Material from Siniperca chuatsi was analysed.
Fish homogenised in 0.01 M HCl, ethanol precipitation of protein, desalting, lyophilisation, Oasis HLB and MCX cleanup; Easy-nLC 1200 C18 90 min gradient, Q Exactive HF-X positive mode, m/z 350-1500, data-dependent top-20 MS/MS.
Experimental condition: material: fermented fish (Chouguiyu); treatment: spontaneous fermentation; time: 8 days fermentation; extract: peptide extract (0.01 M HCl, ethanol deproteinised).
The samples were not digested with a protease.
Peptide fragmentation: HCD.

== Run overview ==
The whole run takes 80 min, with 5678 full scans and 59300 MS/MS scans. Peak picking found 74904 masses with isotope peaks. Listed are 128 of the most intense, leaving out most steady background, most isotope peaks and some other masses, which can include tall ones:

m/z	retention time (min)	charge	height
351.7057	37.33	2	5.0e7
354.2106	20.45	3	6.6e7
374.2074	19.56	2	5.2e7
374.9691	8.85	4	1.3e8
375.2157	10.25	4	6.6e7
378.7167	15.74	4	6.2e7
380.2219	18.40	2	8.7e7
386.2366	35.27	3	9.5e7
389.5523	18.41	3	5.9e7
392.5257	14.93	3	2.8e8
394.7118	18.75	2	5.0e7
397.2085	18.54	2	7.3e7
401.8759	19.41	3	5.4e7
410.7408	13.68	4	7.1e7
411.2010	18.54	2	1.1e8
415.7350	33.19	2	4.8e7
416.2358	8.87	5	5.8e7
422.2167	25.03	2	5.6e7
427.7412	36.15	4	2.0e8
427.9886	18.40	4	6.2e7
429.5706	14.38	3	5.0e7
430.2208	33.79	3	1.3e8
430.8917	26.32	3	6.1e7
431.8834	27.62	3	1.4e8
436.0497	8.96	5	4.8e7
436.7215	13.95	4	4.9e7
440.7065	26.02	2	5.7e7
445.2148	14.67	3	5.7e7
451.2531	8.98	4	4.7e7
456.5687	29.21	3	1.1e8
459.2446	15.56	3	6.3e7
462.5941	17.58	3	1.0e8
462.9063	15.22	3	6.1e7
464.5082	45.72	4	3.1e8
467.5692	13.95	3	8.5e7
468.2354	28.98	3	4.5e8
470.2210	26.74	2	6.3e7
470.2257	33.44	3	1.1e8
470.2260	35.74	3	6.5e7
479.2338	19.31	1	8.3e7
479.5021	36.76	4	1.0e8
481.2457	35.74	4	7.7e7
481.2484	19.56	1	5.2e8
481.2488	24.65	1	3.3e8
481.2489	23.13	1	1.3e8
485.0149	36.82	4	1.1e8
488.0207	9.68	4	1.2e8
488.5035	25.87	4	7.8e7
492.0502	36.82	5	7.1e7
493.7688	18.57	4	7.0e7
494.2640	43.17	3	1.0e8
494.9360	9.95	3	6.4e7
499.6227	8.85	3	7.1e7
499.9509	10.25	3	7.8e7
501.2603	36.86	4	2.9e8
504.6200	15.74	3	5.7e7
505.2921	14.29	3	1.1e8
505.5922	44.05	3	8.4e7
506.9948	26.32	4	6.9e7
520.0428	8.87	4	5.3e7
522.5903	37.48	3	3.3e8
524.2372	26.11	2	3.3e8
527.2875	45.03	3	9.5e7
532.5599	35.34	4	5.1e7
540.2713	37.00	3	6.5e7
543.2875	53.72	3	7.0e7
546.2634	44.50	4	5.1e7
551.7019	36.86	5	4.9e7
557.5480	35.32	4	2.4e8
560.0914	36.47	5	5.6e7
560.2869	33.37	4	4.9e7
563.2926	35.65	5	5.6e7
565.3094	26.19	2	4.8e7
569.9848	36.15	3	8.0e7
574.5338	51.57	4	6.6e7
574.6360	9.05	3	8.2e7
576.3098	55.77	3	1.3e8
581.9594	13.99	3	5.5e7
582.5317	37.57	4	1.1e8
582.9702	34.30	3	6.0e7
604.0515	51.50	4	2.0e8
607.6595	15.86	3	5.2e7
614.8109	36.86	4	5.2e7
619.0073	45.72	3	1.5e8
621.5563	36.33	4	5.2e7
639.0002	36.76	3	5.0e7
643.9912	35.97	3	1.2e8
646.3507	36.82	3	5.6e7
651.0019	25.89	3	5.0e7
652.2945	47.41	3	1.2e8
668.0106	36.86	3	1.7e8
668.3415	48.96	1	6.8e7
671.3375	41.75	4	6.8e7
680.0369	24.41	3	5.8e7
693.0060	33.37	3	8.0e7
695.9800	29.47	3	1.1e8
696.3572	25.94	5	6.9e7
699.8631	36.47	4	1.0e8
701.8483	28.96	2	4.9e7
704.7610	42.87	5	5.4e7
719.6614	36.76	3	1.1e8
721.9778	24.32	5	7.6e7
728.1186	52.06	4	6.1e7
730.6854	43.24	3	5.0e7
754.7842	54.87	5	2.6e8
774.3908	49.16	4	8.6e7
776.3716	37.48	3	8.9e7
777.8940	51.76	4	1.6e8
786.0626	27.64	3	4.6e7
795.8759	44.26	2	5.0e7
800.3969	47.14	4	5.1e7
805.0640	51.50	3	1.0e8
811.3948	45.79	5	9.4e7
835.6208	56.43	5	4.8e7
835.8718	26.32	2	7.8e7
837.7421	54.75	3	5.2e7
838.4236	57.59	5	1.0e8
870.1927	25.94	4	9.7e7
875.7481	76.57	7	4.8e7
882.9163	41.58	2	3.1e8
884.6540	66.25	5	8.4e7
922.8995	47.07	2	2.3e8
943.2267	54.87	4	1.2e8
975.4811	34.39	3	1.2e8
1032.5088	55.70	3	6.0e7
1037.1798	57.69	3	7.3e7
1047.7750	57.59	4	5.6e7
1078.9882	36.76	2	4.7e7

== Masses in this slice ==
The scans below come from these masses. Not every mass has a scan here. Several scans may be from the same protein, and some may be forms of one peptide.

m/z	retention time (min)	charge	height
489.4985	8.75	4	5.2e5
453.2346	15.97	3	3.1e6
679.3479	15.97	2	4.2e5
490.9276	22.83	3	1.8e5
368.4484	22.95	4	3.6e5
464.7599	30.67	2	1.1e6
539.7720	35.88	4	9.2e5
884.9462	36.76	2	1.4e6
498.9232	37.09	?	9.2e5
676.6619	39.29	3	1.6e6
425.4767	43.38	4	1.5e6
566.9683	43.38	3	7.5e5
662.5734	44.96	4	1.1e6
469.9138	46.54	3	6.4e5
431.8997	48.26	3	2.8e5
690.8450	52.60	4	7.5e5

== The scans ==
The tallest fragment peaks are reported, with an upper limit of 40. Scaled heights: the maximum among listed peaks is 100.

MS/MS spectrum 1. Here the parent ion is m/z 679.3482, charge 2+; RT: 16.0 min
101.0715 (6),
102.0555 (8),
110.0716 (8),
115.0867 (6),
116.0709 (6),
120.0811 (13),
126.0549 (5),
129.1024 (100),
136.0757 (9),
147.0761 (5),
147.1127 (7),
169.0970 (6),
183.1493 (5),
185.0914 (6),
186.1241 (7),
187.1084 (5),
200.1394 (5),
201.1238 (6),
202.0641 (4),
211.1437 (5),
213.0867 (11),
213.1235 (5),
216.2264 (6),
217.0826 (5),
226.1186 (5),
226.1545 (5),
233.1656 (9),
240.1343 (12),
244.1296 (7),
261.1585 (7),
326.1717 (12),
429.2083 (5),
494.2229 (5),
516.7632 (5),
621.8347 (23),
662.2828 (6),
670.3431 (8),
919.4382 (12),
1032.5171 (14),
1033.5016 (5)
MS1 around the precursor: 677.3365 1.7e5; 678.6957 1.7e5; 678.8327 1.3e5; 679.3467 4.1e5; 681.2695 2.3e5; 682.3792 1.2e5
Possible sequences:
- DPIISDRHGGYK: strong
Marked peaks: 129.1024 = y1-H2O | 621.8347 = y11++ | 1032.5171 = y9 | 919.4382 = y8 | 326.1717 = b3 | 213.0867 = b2 | 136.0757 = imm(Y) | 110.0716 = imm(H) | 670.3431 = precursor-H2O++ | 147.1127 = y1 | 185.0914 = a2 | 516.7632 = y9++

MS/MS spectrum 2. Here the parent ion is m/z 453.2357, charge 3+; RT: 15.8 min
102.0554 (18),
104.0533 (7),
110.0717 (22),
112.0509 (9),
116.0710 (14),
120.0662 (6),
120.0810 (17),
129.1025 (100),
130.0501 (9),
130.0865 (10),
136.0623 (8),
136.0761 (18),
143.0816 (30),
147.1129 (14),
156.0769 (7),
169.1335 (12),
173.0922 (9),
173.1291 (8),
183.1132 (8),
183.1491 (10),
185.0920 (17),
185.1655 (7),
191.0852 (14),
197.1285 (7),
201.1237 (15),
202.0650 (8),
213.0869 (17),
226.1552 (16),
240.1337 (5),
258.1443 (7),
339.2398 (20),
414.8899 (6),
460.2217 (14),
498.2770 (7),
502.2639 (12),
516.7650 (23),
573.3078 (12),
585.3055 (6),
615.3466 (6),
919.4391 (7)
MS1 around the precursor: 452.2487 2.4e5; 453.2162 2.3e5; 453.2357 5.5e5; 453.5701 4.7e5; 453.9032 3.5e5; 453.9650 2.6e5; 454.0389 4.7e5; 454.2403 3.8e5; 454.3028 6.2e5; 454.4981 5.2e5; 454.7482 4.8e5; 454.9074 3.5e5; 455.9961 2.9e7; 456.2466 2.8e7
Same neutral mass as scan 1, at another charge and at about the same time. Shared peaks include scan 1's b2, y1, y8 and y9++.
Possible sequences:
- DPIISDRHGGYK: strong
Marked peaks: 129.1025 = y1-H2O | 516.7650 = y9++ | 110.0717 = imm(H) | 136.0761 = imm(Y) | 185.0920 = a2 | 213.0869 = b2 | 147.1129 = y1 | 460.2217 = y8++ | 573.3078 = y10++ | 130.0865 = y1-NH3 | 919.4391 = y8 | 414.8899 = y11+++

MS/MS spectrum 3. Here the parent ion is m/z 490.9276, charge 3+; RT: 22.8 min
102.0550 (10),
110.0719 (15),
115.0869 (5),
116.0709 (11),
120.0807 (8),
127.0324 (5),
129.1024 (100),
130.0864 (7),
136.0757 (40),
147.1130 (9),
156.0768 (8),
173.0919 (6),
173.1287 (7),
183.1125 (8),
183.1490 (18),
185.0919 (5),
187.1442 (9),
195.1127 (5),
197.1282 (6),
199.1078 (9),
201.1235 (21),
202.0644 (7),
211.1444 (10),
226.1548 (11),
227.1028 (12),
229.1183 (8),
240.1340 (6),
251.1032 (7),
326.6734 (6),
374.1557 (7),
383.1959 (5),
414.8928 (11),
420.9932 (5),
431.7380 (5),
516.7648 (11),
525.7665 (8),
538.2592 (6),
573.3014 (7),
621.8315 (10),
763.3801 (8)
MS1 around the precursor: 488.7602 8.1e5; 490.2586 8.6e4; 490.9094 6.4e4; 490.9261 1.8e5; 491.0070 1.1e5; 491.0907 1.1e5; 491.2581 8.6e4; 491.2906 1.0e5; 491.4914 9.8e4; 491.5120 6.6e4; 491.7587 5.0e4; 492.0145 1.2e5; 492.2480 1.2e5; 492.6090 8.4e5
Compared with scan 2, the neutral mass is about 113.08 Da heavier. Recurring here: that scan's y1, y9++, y10++ and y11+++.
Possible sequences:
- LDPIISDRHGGYK: strong
Marked peaks: 129.1024 = y1-H2O | 136.0757 = imm(Y) | 201.1235 = a2 | 110.0719 = imm(H) | 516.7648 = y9++ | 414.8928 = y11+++ | 621.8315 = y11++ | 147.1130 = y1 | 229.1183 = b2 | 573.3014 = y10++ | 130.0864 = y1-NH3

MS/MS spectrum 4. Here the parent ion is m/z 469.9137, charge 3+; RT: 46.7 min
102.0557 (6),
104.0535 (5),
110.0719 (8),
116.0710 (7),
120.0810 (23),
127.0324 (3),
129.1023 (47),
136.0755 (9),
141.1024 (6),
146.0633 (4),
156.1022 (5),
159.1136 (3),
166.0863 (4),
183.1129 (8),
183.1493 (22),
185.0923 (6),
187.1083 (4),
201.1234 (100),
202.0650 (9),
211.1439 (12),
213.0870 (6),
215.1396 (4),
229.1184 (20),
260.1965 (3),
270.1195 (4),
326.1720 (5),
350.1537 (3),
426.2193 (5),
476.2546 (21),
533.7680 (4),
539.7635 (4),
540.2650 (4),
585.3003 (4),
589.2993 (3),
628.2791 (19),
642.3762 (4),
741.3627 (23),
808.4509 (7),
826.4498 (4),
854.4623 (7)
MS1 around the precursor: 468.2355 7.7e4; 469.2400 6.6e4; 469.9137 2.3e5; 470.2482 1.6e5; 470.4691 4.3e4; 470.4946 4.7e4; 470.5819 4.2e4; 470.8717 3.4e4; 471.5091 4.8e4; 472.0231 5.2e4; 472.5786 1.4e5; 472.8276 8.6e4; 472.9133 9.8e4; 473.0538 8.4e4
Possible sequences:
- DLLDPIISDRHGG: very strong
Marked peaks: 201.1234 = a2 | 741.3627 = y7 | 183.1493 = int PI-CO | 476.2546 = y9++ | 229.1184 = b2 | 628.2791 = y6 | 211.1439 = int PI | 110.0719 = imm(H) | 185.0923 = int DP-CO | 213.0870 = int DP | 426.2193 = y4 | 326.1720 = int LDP | 533.7680 = y10++ | 270.1195 = y3

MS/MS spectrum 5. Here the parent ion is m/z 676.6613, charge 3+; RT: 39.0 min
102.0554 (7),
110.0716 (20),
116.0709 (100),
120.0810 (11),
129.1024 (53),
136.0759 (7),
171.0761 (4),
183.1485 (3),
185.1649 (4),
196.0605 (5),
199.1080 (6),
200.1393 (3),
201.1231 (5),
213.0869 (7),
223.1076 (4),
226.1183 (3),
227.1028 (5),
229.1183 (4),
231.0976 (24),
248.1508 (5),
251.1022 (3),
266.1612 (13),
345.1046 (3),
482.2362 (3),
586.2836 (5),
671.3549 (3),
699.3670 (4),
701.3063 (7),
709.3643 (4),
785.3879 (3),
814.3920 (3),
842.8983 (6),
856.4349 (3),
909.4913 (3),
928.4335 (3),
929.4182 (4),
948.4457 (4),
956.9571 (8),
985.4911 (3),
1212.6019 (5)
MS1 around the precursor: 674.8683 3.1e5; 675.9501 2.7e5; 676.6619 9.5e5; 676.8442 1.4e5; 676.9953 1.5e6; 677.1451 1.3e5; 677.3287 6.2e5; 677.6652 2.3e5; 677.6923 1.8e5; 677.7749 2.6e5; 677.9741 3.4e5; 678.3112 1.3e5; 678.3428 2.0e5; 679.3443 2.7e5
Possible sequences:
- HKTDLNFENLKGGDDLDP: very strong
Marked peaks: 116.0709 = y1 | 231.0976 = y2 | 110.0716 = imm(H) | 266.1612 = b2 | 120.0810 = imm(F) | 956.9571 = b17++ | 213.0869 = y2-H2O | 102.0554 = imm(E) | 842.8983 = b15++ | 201.1231 = int DL-CO | 248.1508 = b2-H2O | 1212.6019 = b10 | 699.3670 = b12++ | 709.3643 = b6 | 948.4457 = b17-NH3++ | 229.1183 = int DL | 482.2362 = b4 | 856.4349 = b7 | 345.1046 = int GGDD | 785.3879 = b14++

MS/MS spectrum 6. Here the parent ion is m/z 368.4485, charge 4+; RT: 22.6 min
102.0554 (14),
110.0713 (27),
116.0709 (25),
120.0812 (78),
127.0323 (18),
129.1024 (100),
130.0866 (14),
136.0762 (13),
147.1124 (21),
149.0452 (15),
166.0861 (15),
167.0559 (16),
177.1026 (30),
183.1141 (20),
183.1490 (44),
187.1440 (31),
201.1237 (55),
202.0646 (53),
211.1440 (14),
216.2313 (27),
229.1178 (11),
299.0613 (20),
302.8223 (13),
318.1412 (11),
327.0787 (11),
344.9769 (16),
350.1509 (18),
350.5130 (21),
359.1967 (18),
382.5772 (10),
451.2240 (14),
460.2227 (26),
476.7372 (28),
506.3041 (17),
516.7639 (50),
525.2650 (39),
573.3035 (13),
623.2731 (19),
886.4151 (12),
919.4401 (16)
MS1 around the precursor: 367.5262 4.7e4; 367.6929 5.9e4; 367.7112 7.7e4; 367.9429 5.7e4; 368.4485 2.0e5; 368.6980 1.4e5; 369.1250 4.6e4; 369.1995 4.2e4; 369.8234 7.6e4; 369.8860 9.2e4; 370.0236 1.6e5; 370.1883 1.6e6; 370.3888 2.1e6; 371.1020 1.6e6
The same neutral mass as scan 3, at another charge and at about the same time. Recurring here: scan 3's b2, y1, y9++ and y10++.
Possible sequences:
- LDPIISDRHGGYK: very strong
Marked peaks: 129.1024 = y1-H2O | 201.1237 = a2 | 516.7639 = y9++ | 110.0713 = imm(H) | 460.2227 = y8++ | 147.1124 = y1 | 359.1967 = y6++ | 919.4401 = y8 | 130.0866 = y1-NH3 | 573.3035 = y10++ | 136.0762 = imm(Y) | 229.1178 = b2

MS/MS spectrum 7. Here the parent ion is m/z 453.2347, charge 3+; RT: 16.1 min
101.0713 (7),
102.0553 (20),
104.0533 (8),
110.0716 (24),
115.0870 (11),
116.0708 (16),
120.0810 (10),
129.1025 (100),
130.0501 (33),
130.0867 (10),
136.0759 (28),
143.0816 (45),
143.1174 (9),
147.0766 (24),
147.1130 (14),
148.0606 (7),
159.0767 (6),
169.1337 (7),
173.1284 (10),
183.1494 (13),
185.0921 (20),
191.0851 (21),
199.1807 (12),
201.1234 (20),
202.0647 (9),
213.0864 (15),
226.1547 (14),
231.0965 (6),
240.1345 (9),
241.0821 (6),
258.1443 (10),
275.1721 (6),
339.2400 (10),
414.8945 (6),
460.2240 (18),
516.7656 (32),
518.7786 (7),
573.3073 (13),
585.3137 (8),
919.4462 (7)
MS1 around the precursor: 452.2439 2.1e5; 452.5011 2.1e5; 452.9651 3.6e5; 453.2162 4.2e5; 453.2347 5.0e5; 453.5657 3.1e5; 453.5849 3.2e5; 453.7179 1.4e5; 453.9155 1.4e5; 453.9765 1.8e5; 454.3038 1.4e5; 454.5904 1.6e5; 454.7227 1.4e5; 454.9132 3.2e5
The same neutral mass as scan 1, in a different charge state and at about the same time. Shared peaks include that scan's b2, y1, y8 and y9++.
Possible sequences:
- DPIISDRHGGYK: strong
Marked peaks: 129.1025 = y1-H2O | 516.7656 = y9++ | 136.0759 = imm(Y) | 147.0766 = y2-NH3++ | 110.0716 = imm(H) | 185.0921 = a2 | 460.2240 = y8++ | 213.0864 = b2 | 147.1130 = y1 | 573.3073 = y10++ | 130.0867 = y1-NH3 | 919.4462 = y8 | 414.8945 = y11+++

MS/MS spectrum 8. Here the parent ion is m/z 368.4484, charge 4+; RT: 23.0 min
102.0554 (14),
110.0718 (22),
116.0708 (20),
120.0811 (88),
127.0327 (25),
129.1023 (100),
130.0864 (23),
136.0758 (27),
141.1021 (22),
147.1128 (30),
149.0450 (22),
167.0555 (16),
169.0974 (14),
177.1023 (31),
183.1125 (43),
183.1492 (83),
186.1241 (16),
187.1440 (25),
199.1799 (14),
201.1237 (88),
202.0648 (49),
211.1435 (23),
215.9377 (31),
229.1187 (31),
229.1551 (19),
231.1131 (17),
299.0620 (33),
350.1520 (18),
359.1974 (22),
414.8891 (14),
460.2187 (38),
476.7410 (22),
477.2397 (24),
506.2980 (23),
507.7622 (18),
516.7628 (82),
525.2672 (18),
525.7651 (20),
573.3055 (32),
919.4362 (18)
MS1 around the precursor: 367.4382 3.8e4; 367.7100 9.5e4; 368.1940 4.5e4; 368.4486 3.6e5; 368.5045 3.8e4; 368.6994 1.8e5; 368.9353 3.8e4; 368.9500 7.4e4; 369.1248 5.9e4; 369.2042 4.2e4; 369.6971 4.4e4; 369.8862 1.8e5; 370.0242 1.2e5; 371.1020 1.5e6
The same precursor as scan 6 and at about the same time. The peaks in common include that scan's b2, y1, y6++, y8, y8++, y9++ and y10++.
Possible sequences:
- LDPIISDRHGGYK: very strong
Marked peaks: 129.1023 = y1-H2O | 201.1237 = a2 | 516.7628 = y9++ | 460.2187 = y8++ | 573.3055 = y10++ | 229.1187 = b2 | 147.1128 = y1 | 136.0758 = imm(Y) | 130.0864 = y1-NH3 | 110.0718 = imm(H) | 359.1974 = y6++ | 919.4362 = y8 | 507.7622 = y9-H2O++ | 414.8891 = y11+++

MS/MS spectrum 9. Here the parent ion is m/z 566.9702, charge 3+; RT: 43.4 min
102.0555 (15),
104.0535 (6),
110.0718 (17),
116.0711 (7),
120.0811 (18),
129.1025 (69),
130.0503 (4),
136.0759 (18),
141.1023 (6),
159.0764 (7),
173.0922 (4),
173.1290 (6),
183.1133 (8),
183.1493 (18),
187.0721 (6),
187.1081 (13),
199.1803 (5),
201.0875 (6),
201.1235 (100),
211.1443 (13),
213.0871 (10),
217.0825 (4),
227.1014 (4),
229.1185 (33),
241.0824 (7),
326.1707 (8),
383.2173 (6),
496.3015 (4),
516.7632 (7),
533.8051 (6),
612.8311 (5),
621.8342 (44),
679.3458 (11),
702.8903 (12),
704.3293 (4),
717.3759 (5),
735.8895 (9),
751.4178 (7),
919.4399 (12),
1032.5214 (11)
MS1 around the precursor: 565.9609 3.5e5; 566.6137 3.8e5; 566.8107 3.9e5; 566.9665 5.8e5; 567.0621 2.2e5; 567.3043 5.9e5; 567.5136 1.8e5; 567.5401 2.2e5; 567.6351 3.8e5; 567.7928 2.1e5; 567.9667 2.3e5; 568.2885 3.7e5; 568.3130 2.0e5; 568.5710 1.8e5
Compared with scan 4, this peptide measures about 291.17 Da heavier. The peaks in common include scan 4's b2. Shifted by that mass, divided by the ion's charge: scan 4's y4 to 717.3759 (y6 here), y6 to 919.4399 (y8 here), y7 to 1032.5214 (y9 here), y9++ to 621.8342 (y11++ here), y10++ to 679.3458 (y12++ here).
Possible sequences:
- DLLDPIISDRHGGYK: strong
Marked peaks: 201.1235 = a2 | 129.1025 = y1-H2O | 621.8342 = y11++ | 229.1185 = b2 | 136.0759 = imm(Y) | 183.1493 = int PI-CO | 110.0718 = imm(H) | 211.1443 = int PI | 919.4399 = y8 | 1032.5214 = y9 | 679.3458 = y12++ | 213.0871 = int DP | 735.8895 = y13++ | 326.1707 = int LDP | 516.7632 = y9++ | 612.8311 = y11-H2O++ | 717.3759 = y6

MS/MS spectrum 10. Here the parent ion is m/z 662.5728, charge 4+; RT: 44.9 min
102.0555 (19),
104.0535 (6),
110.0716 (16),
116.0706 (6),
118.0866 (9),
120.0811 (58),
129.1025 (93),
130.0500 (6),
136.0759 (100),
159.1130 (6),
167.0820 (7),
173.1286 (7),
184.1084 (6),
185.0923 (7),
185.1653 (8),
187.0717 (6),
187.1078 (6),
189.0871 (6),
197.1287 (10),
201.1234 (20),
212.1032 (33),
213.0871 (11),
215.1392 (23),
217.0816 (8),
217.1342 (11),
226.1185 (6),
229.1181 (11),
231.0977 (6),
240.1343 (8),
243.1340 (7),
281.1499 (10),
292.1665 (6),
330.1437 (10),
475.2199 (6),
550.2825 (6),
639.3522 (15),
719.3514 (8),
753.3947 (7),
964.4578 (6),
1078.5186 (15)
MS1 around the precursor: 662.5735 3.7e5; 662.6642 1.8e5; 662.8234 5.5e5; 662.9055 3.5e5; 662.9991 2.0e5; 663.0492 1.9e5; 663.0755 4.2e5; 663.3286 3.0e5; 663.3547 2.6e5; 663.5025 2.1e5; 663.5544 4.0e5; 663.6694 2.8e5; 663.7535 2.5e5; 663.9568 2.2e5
Possible sequences:
- DKHKTDLNFENLKGGDDLDPNYV: weak
Marked peaks: 136.0759 = imm(Y) | 120.0811 = imm(F) | 102.0555 = imm(E) | 110.0716 = imm(H) | 1078.5186 = b19++ | 281.1499 = y2 | 118.0866 = y1 | 719.3514 = b19+++ | 475.2199 = y4-NH3 | 964.4578 = b17++ | 226.1185 = b2-H2O | 550.2825 = b9++

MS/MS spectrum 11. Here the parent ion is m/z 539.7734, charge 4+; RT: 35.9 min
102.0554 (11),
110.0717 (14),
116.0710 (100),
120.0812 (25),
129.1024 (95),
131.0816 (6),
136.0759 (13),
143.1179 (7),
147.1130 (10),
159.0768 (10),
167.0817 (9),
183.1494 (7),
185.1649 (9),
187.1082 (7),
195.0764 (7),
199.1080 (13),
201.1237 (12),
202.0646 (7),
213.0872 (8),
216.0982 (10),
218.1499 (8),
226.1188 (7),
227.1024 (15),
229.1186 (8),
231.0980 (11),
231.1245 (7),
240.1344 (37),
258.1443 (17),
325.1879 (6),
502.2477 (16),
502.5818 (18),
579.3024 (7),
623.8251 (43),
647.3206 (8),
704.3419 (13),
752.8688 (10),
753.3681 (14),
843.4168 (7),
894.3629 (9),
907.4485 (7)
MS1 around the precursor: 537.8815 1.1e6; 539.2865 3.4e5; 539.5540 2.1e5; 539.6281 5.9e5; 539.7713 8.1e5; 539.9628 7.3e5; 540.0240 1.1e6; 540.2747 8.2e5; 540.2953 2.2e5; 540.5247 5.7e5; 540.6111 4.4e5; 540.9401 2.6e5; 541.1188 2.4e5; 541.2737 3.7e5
Possible sequences:
- KHKTDLNFENLKGGDDLDP: weak
Marked peaks: 116.0710 = y1 | 120.0812 = imm(F) | 110.0717 = imm(H) | 102.0554 = imm(E) | 231.0980 = y2 | 213.0872 = y2-H2O

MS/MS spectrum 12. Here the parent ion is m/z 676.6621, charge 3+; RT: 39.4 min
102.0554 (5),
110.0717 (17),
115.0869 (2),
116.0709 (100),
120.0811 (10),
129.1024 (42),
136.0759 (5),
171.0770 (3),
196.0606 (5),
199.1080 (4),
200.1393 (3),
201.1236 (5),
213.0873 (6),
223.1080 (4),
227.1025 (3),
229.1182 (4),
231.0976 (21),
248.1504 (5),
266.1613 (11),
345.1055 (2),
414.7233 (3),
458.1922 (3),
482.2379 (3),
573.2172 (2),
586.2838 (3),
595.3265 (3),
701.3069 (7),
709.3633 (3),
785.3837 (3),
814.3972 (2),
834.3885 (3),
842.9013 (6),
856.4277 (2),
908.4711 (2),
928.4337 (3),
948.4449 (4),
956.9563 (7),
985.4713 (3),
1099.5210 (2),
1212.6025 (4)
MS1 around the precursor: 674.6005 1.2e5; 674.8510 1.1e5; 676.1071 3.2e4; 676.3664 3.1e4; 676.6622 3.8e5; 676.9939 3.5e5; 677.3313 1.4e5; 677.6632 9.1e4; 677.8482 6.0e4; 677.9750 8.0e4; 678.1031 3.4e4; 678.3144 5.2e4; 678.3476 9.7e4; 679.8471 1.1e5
The same precursor as scan 5 and at about the same time. Shared peaks include that scan's b6, b7, b10, b14++, b15++, b17++, y1 and y2.
Possible sequences:
- HKTDLNFENLKGGDDLDP: very strong
Marked peaks: 116.0709 = y1 | 231.0976 = y2 | 110.0717 = imm(H) | 266.1613 = b2 | 120.0811 = imm(F) | 956.9563 = b17++ | 842.9013 = b15++ | 213.0873 = y2-H2O | 248.1504 = b2-H2O | 201.1236 = int DL-CO | 102.0554 = imm(E) | 1212.6025 = b10 | 229.1182 = int DL | 948.4449 = b17-NH3++ | 709.3633 = b6 | 482.2379 = b4 | 834.3885 = b15-NH3++ | 595.3265 = b5 | 985.4713 = b8 | 785.3837 = b14++ | 1099.5210 = b9 | 345.1055 = int GGDD | 856.4277 = b7

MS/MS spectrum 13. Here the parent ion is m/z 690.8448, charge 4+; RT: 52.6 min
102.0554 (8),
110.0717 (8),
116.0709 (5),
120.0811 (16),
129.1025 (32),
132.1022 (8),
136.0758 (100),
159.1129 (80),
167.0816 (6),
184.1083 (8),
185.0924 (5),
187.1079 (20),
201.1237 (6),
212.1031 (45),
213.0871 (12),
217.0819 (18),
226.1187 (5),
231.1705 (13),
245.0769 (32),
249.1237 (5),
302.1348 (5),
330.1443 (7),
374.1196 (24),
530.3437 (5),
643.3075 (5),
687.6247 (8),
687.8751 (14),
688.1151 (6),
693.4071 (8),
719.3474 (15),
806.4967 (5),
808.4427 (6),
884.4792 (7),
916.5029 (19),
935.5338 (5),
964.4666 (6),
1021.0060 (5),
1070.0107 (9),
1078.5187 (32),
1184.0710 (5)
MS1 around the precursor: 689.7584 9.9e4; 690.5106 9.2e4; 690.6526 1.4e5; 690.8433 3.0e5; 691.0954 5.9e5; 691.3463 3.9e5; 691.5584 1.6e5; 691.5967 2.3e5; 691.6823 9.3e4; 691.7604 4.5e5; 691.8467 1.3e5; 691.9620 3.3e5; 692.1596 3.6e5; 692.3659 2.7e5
Possible sequences:
- DKHKTDLNFENLKGGDDLDPNYVL: strong
Marked peaks: 136.0758 = imm(Y) | 1078.5187 = b19++ | 120.0811 = imm(F) | 719.3474 = b19+++ | 231.1705 = y2 | 1070.0107 = b19-NH3++ | 132.1022 = y1 | 102.0554 = imm(E) | 110.0717 = imm(H) | 964.4666 = b17++ | 1021.0060 = b18++ | 1184.0710 = b21++ | 226.1187 = b2-H2O | 643.3075 = b17+++

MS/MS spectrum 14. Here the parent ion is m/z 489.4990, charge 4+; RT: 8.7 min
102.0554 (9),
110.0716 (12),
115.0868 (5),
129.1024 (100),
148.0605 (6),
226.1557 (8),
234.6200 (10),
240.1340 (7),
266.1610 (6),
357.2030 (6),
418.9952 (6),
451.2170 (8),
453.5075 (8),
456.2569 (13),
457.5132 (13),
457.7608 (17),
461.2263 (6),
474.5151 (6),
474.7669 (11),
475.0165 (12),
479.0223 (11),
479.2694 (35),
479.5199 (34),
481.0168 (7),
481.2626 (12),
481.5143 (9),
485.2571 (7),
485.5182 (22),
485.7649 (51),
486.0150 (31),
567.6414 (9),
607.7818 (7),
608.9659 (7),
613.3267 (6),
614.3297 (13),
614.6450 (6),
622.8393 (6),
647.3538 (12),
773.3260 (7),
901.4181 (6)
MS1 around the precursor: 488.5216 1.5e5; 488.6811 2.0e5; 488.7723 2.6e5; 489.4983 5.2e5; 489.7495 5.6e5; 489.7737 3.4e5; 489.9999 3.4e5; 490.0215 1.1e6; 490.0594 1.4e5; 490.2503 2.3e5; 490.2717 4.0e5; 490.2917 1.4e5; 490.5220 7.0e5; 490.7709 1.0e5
Possible sequences:
- SDRHGGYKPTDKHKTDL: strong
Marked peaks: 110.0716 = imm(H) | 451.2170 = b8++ | 607.7818 = b11++ | 773.3260 = b7 | 613.3267 = y5 | 901.4181 = b8

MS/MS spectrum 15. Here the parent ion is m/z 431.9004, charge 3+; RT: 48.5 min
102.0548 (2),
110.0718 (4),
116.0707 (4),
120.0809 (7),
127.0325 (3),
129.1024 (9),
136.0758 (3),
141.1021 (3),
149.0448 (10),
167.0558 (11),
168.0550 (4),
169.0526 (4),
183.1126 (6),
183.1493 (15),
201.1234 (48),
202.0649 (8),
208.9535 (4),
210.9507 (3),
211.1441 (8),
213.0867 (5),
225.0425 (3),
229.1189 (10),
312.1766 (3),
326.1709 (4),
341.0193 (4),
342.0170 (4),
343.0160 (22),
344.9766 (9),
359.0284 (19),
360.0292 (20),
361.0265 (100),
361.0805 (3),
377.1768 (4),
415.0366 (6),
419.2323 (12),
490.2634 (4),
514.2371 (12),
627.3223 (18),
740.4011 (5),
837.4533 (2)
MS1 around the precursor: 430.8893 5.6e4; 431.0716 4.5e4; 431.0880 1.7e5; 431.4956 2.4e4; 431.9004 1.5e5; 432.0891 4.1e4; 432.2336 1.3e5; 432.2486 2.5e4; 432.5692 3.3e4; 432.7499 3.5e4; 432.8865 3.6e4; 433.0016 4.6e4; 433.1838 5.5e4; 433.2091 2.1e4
Relative to scan 4, this peptide measures about 114.04 Da lighter. Shared peaks include scan 4's b2. Moved by the same mass, divided by the ion's charge: scan 4's y4 to 312.1766 (y2 here), y6 to 514.2371 (y4 here), y7 to 627.3223 (y5 here), y9++ to 419.2323 (y7++ here).
Possible sequences:
- DLLDPIISDRH: very strong
Marked peaks: 201.1234 = a2 | 627.3223 = y5 | 419.2323 = y7++ | 514.2371 = y4 | 229.1189 = b2 | 740.4011 = y6 | 326.1709 = int LDP | 110.0718 = imm(H) | 312.1766 = y2 | 837.4533 = y7

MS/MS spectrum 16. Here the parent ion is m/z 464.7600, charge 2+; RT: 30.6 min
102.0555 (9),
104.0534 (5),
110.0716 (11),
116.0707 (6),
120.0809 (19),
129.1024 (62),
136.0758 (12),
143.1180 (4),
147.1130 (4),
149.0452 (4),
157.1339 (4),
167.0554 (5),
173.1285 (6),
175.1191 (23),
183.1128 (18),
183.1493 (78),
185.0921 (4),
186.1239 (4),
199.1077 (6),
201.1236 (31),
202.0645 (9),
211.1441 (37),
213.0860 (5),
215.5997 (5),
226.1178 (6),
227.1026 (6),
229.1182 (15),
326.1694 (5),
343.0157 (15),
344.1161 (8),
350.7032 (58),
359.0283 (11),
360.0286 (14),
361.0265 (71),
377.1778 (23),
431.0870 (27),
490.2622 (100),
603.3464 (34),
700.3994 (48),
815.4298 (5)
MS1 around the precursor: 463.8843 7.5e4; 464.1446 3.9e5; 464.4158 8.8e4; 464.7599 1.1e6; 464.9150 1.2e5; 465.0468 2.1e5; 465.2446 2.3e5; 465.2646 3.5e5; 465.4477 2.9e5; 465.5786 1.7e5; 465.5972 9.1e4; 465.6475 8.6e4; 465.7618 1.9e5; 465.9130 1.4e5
Possible sequences:
- LDPIISDR: very strong
Marked peaks: 490.2622 = y4 | 183.1493 = int PI-CO | 350.7032 = y6++ | 700.3994 = y6 | 211.1441 = int PI | 603.3464 = y5 | 201.1236 = a2 | 377.1778 = y3 | 175.1191 = y1 | 229.1182 = b2 | 326.1694 = b3 | 213.0860 = int DP | 815.4298 = y7 | 185.0921 = int DP-CO

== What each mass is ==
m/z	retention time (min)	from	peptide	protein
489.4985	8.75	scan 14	SDRHGGYKPTDKHKTDL	creatine kinase (C7ASM1)
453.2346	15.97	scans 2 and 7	DPIISDRHGGYK	creatine kinase (C7ASM1)
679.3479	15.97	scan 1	DPIISDRHGGYK	creatine kinase (C7ASM1)
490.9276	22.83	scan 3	LDPIISDRHGGYK	creatine kinase (C7ASM1)
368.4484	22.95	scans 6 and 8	LDPIISDRHGGYK	creatine kinase (C7ASM1)
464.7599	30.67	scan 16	LDPIISDR	creatine kinase (C7ASM1)
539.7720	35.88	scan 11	KHKTDLNFENLKGGDDLDP (uncertain)	creatine kinase (C7ASM1), if the peptide is right
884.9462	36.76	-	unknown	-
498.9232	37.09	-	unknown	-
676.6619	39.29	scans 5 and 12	HKTDLNFENLKGGDDLDP	creatine kinase (C7ASM1)
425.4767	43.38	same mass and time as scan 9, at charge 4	DLLDPIISDRHGGYK	creatine kinase (C7ASM1)
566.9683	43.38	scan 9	DLLDPIISDRHGGYK	creatine kinase (C7ASM1)
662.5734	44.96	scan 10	DKHKTDLNFENLKGGDDLDPNYV (uncertain)	creatine kinase (C7ASM1), if the peptide is right
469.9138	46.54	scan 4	DLLDPIISDRHGG	creatine kinase (C7ASM1)
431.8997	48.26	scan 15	DLLDPIISDRH	creatine kinase (C7ASM1)
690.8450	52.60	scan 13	DKHKTDLNFENLKGGDDLDPNYVL	creatine kinase (C7ASM1)

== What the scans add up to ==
- Scans 1, 2, 3, 4, 5, 6, 7, 8, 9, 12, 13, 14, 15 and 16: 9 peptides of creatine kinase (C7ASM1, Siniperca chuatsi). These scans cover residues 87-127 of its 381 residues. Scans 10 and 11 may belong here too.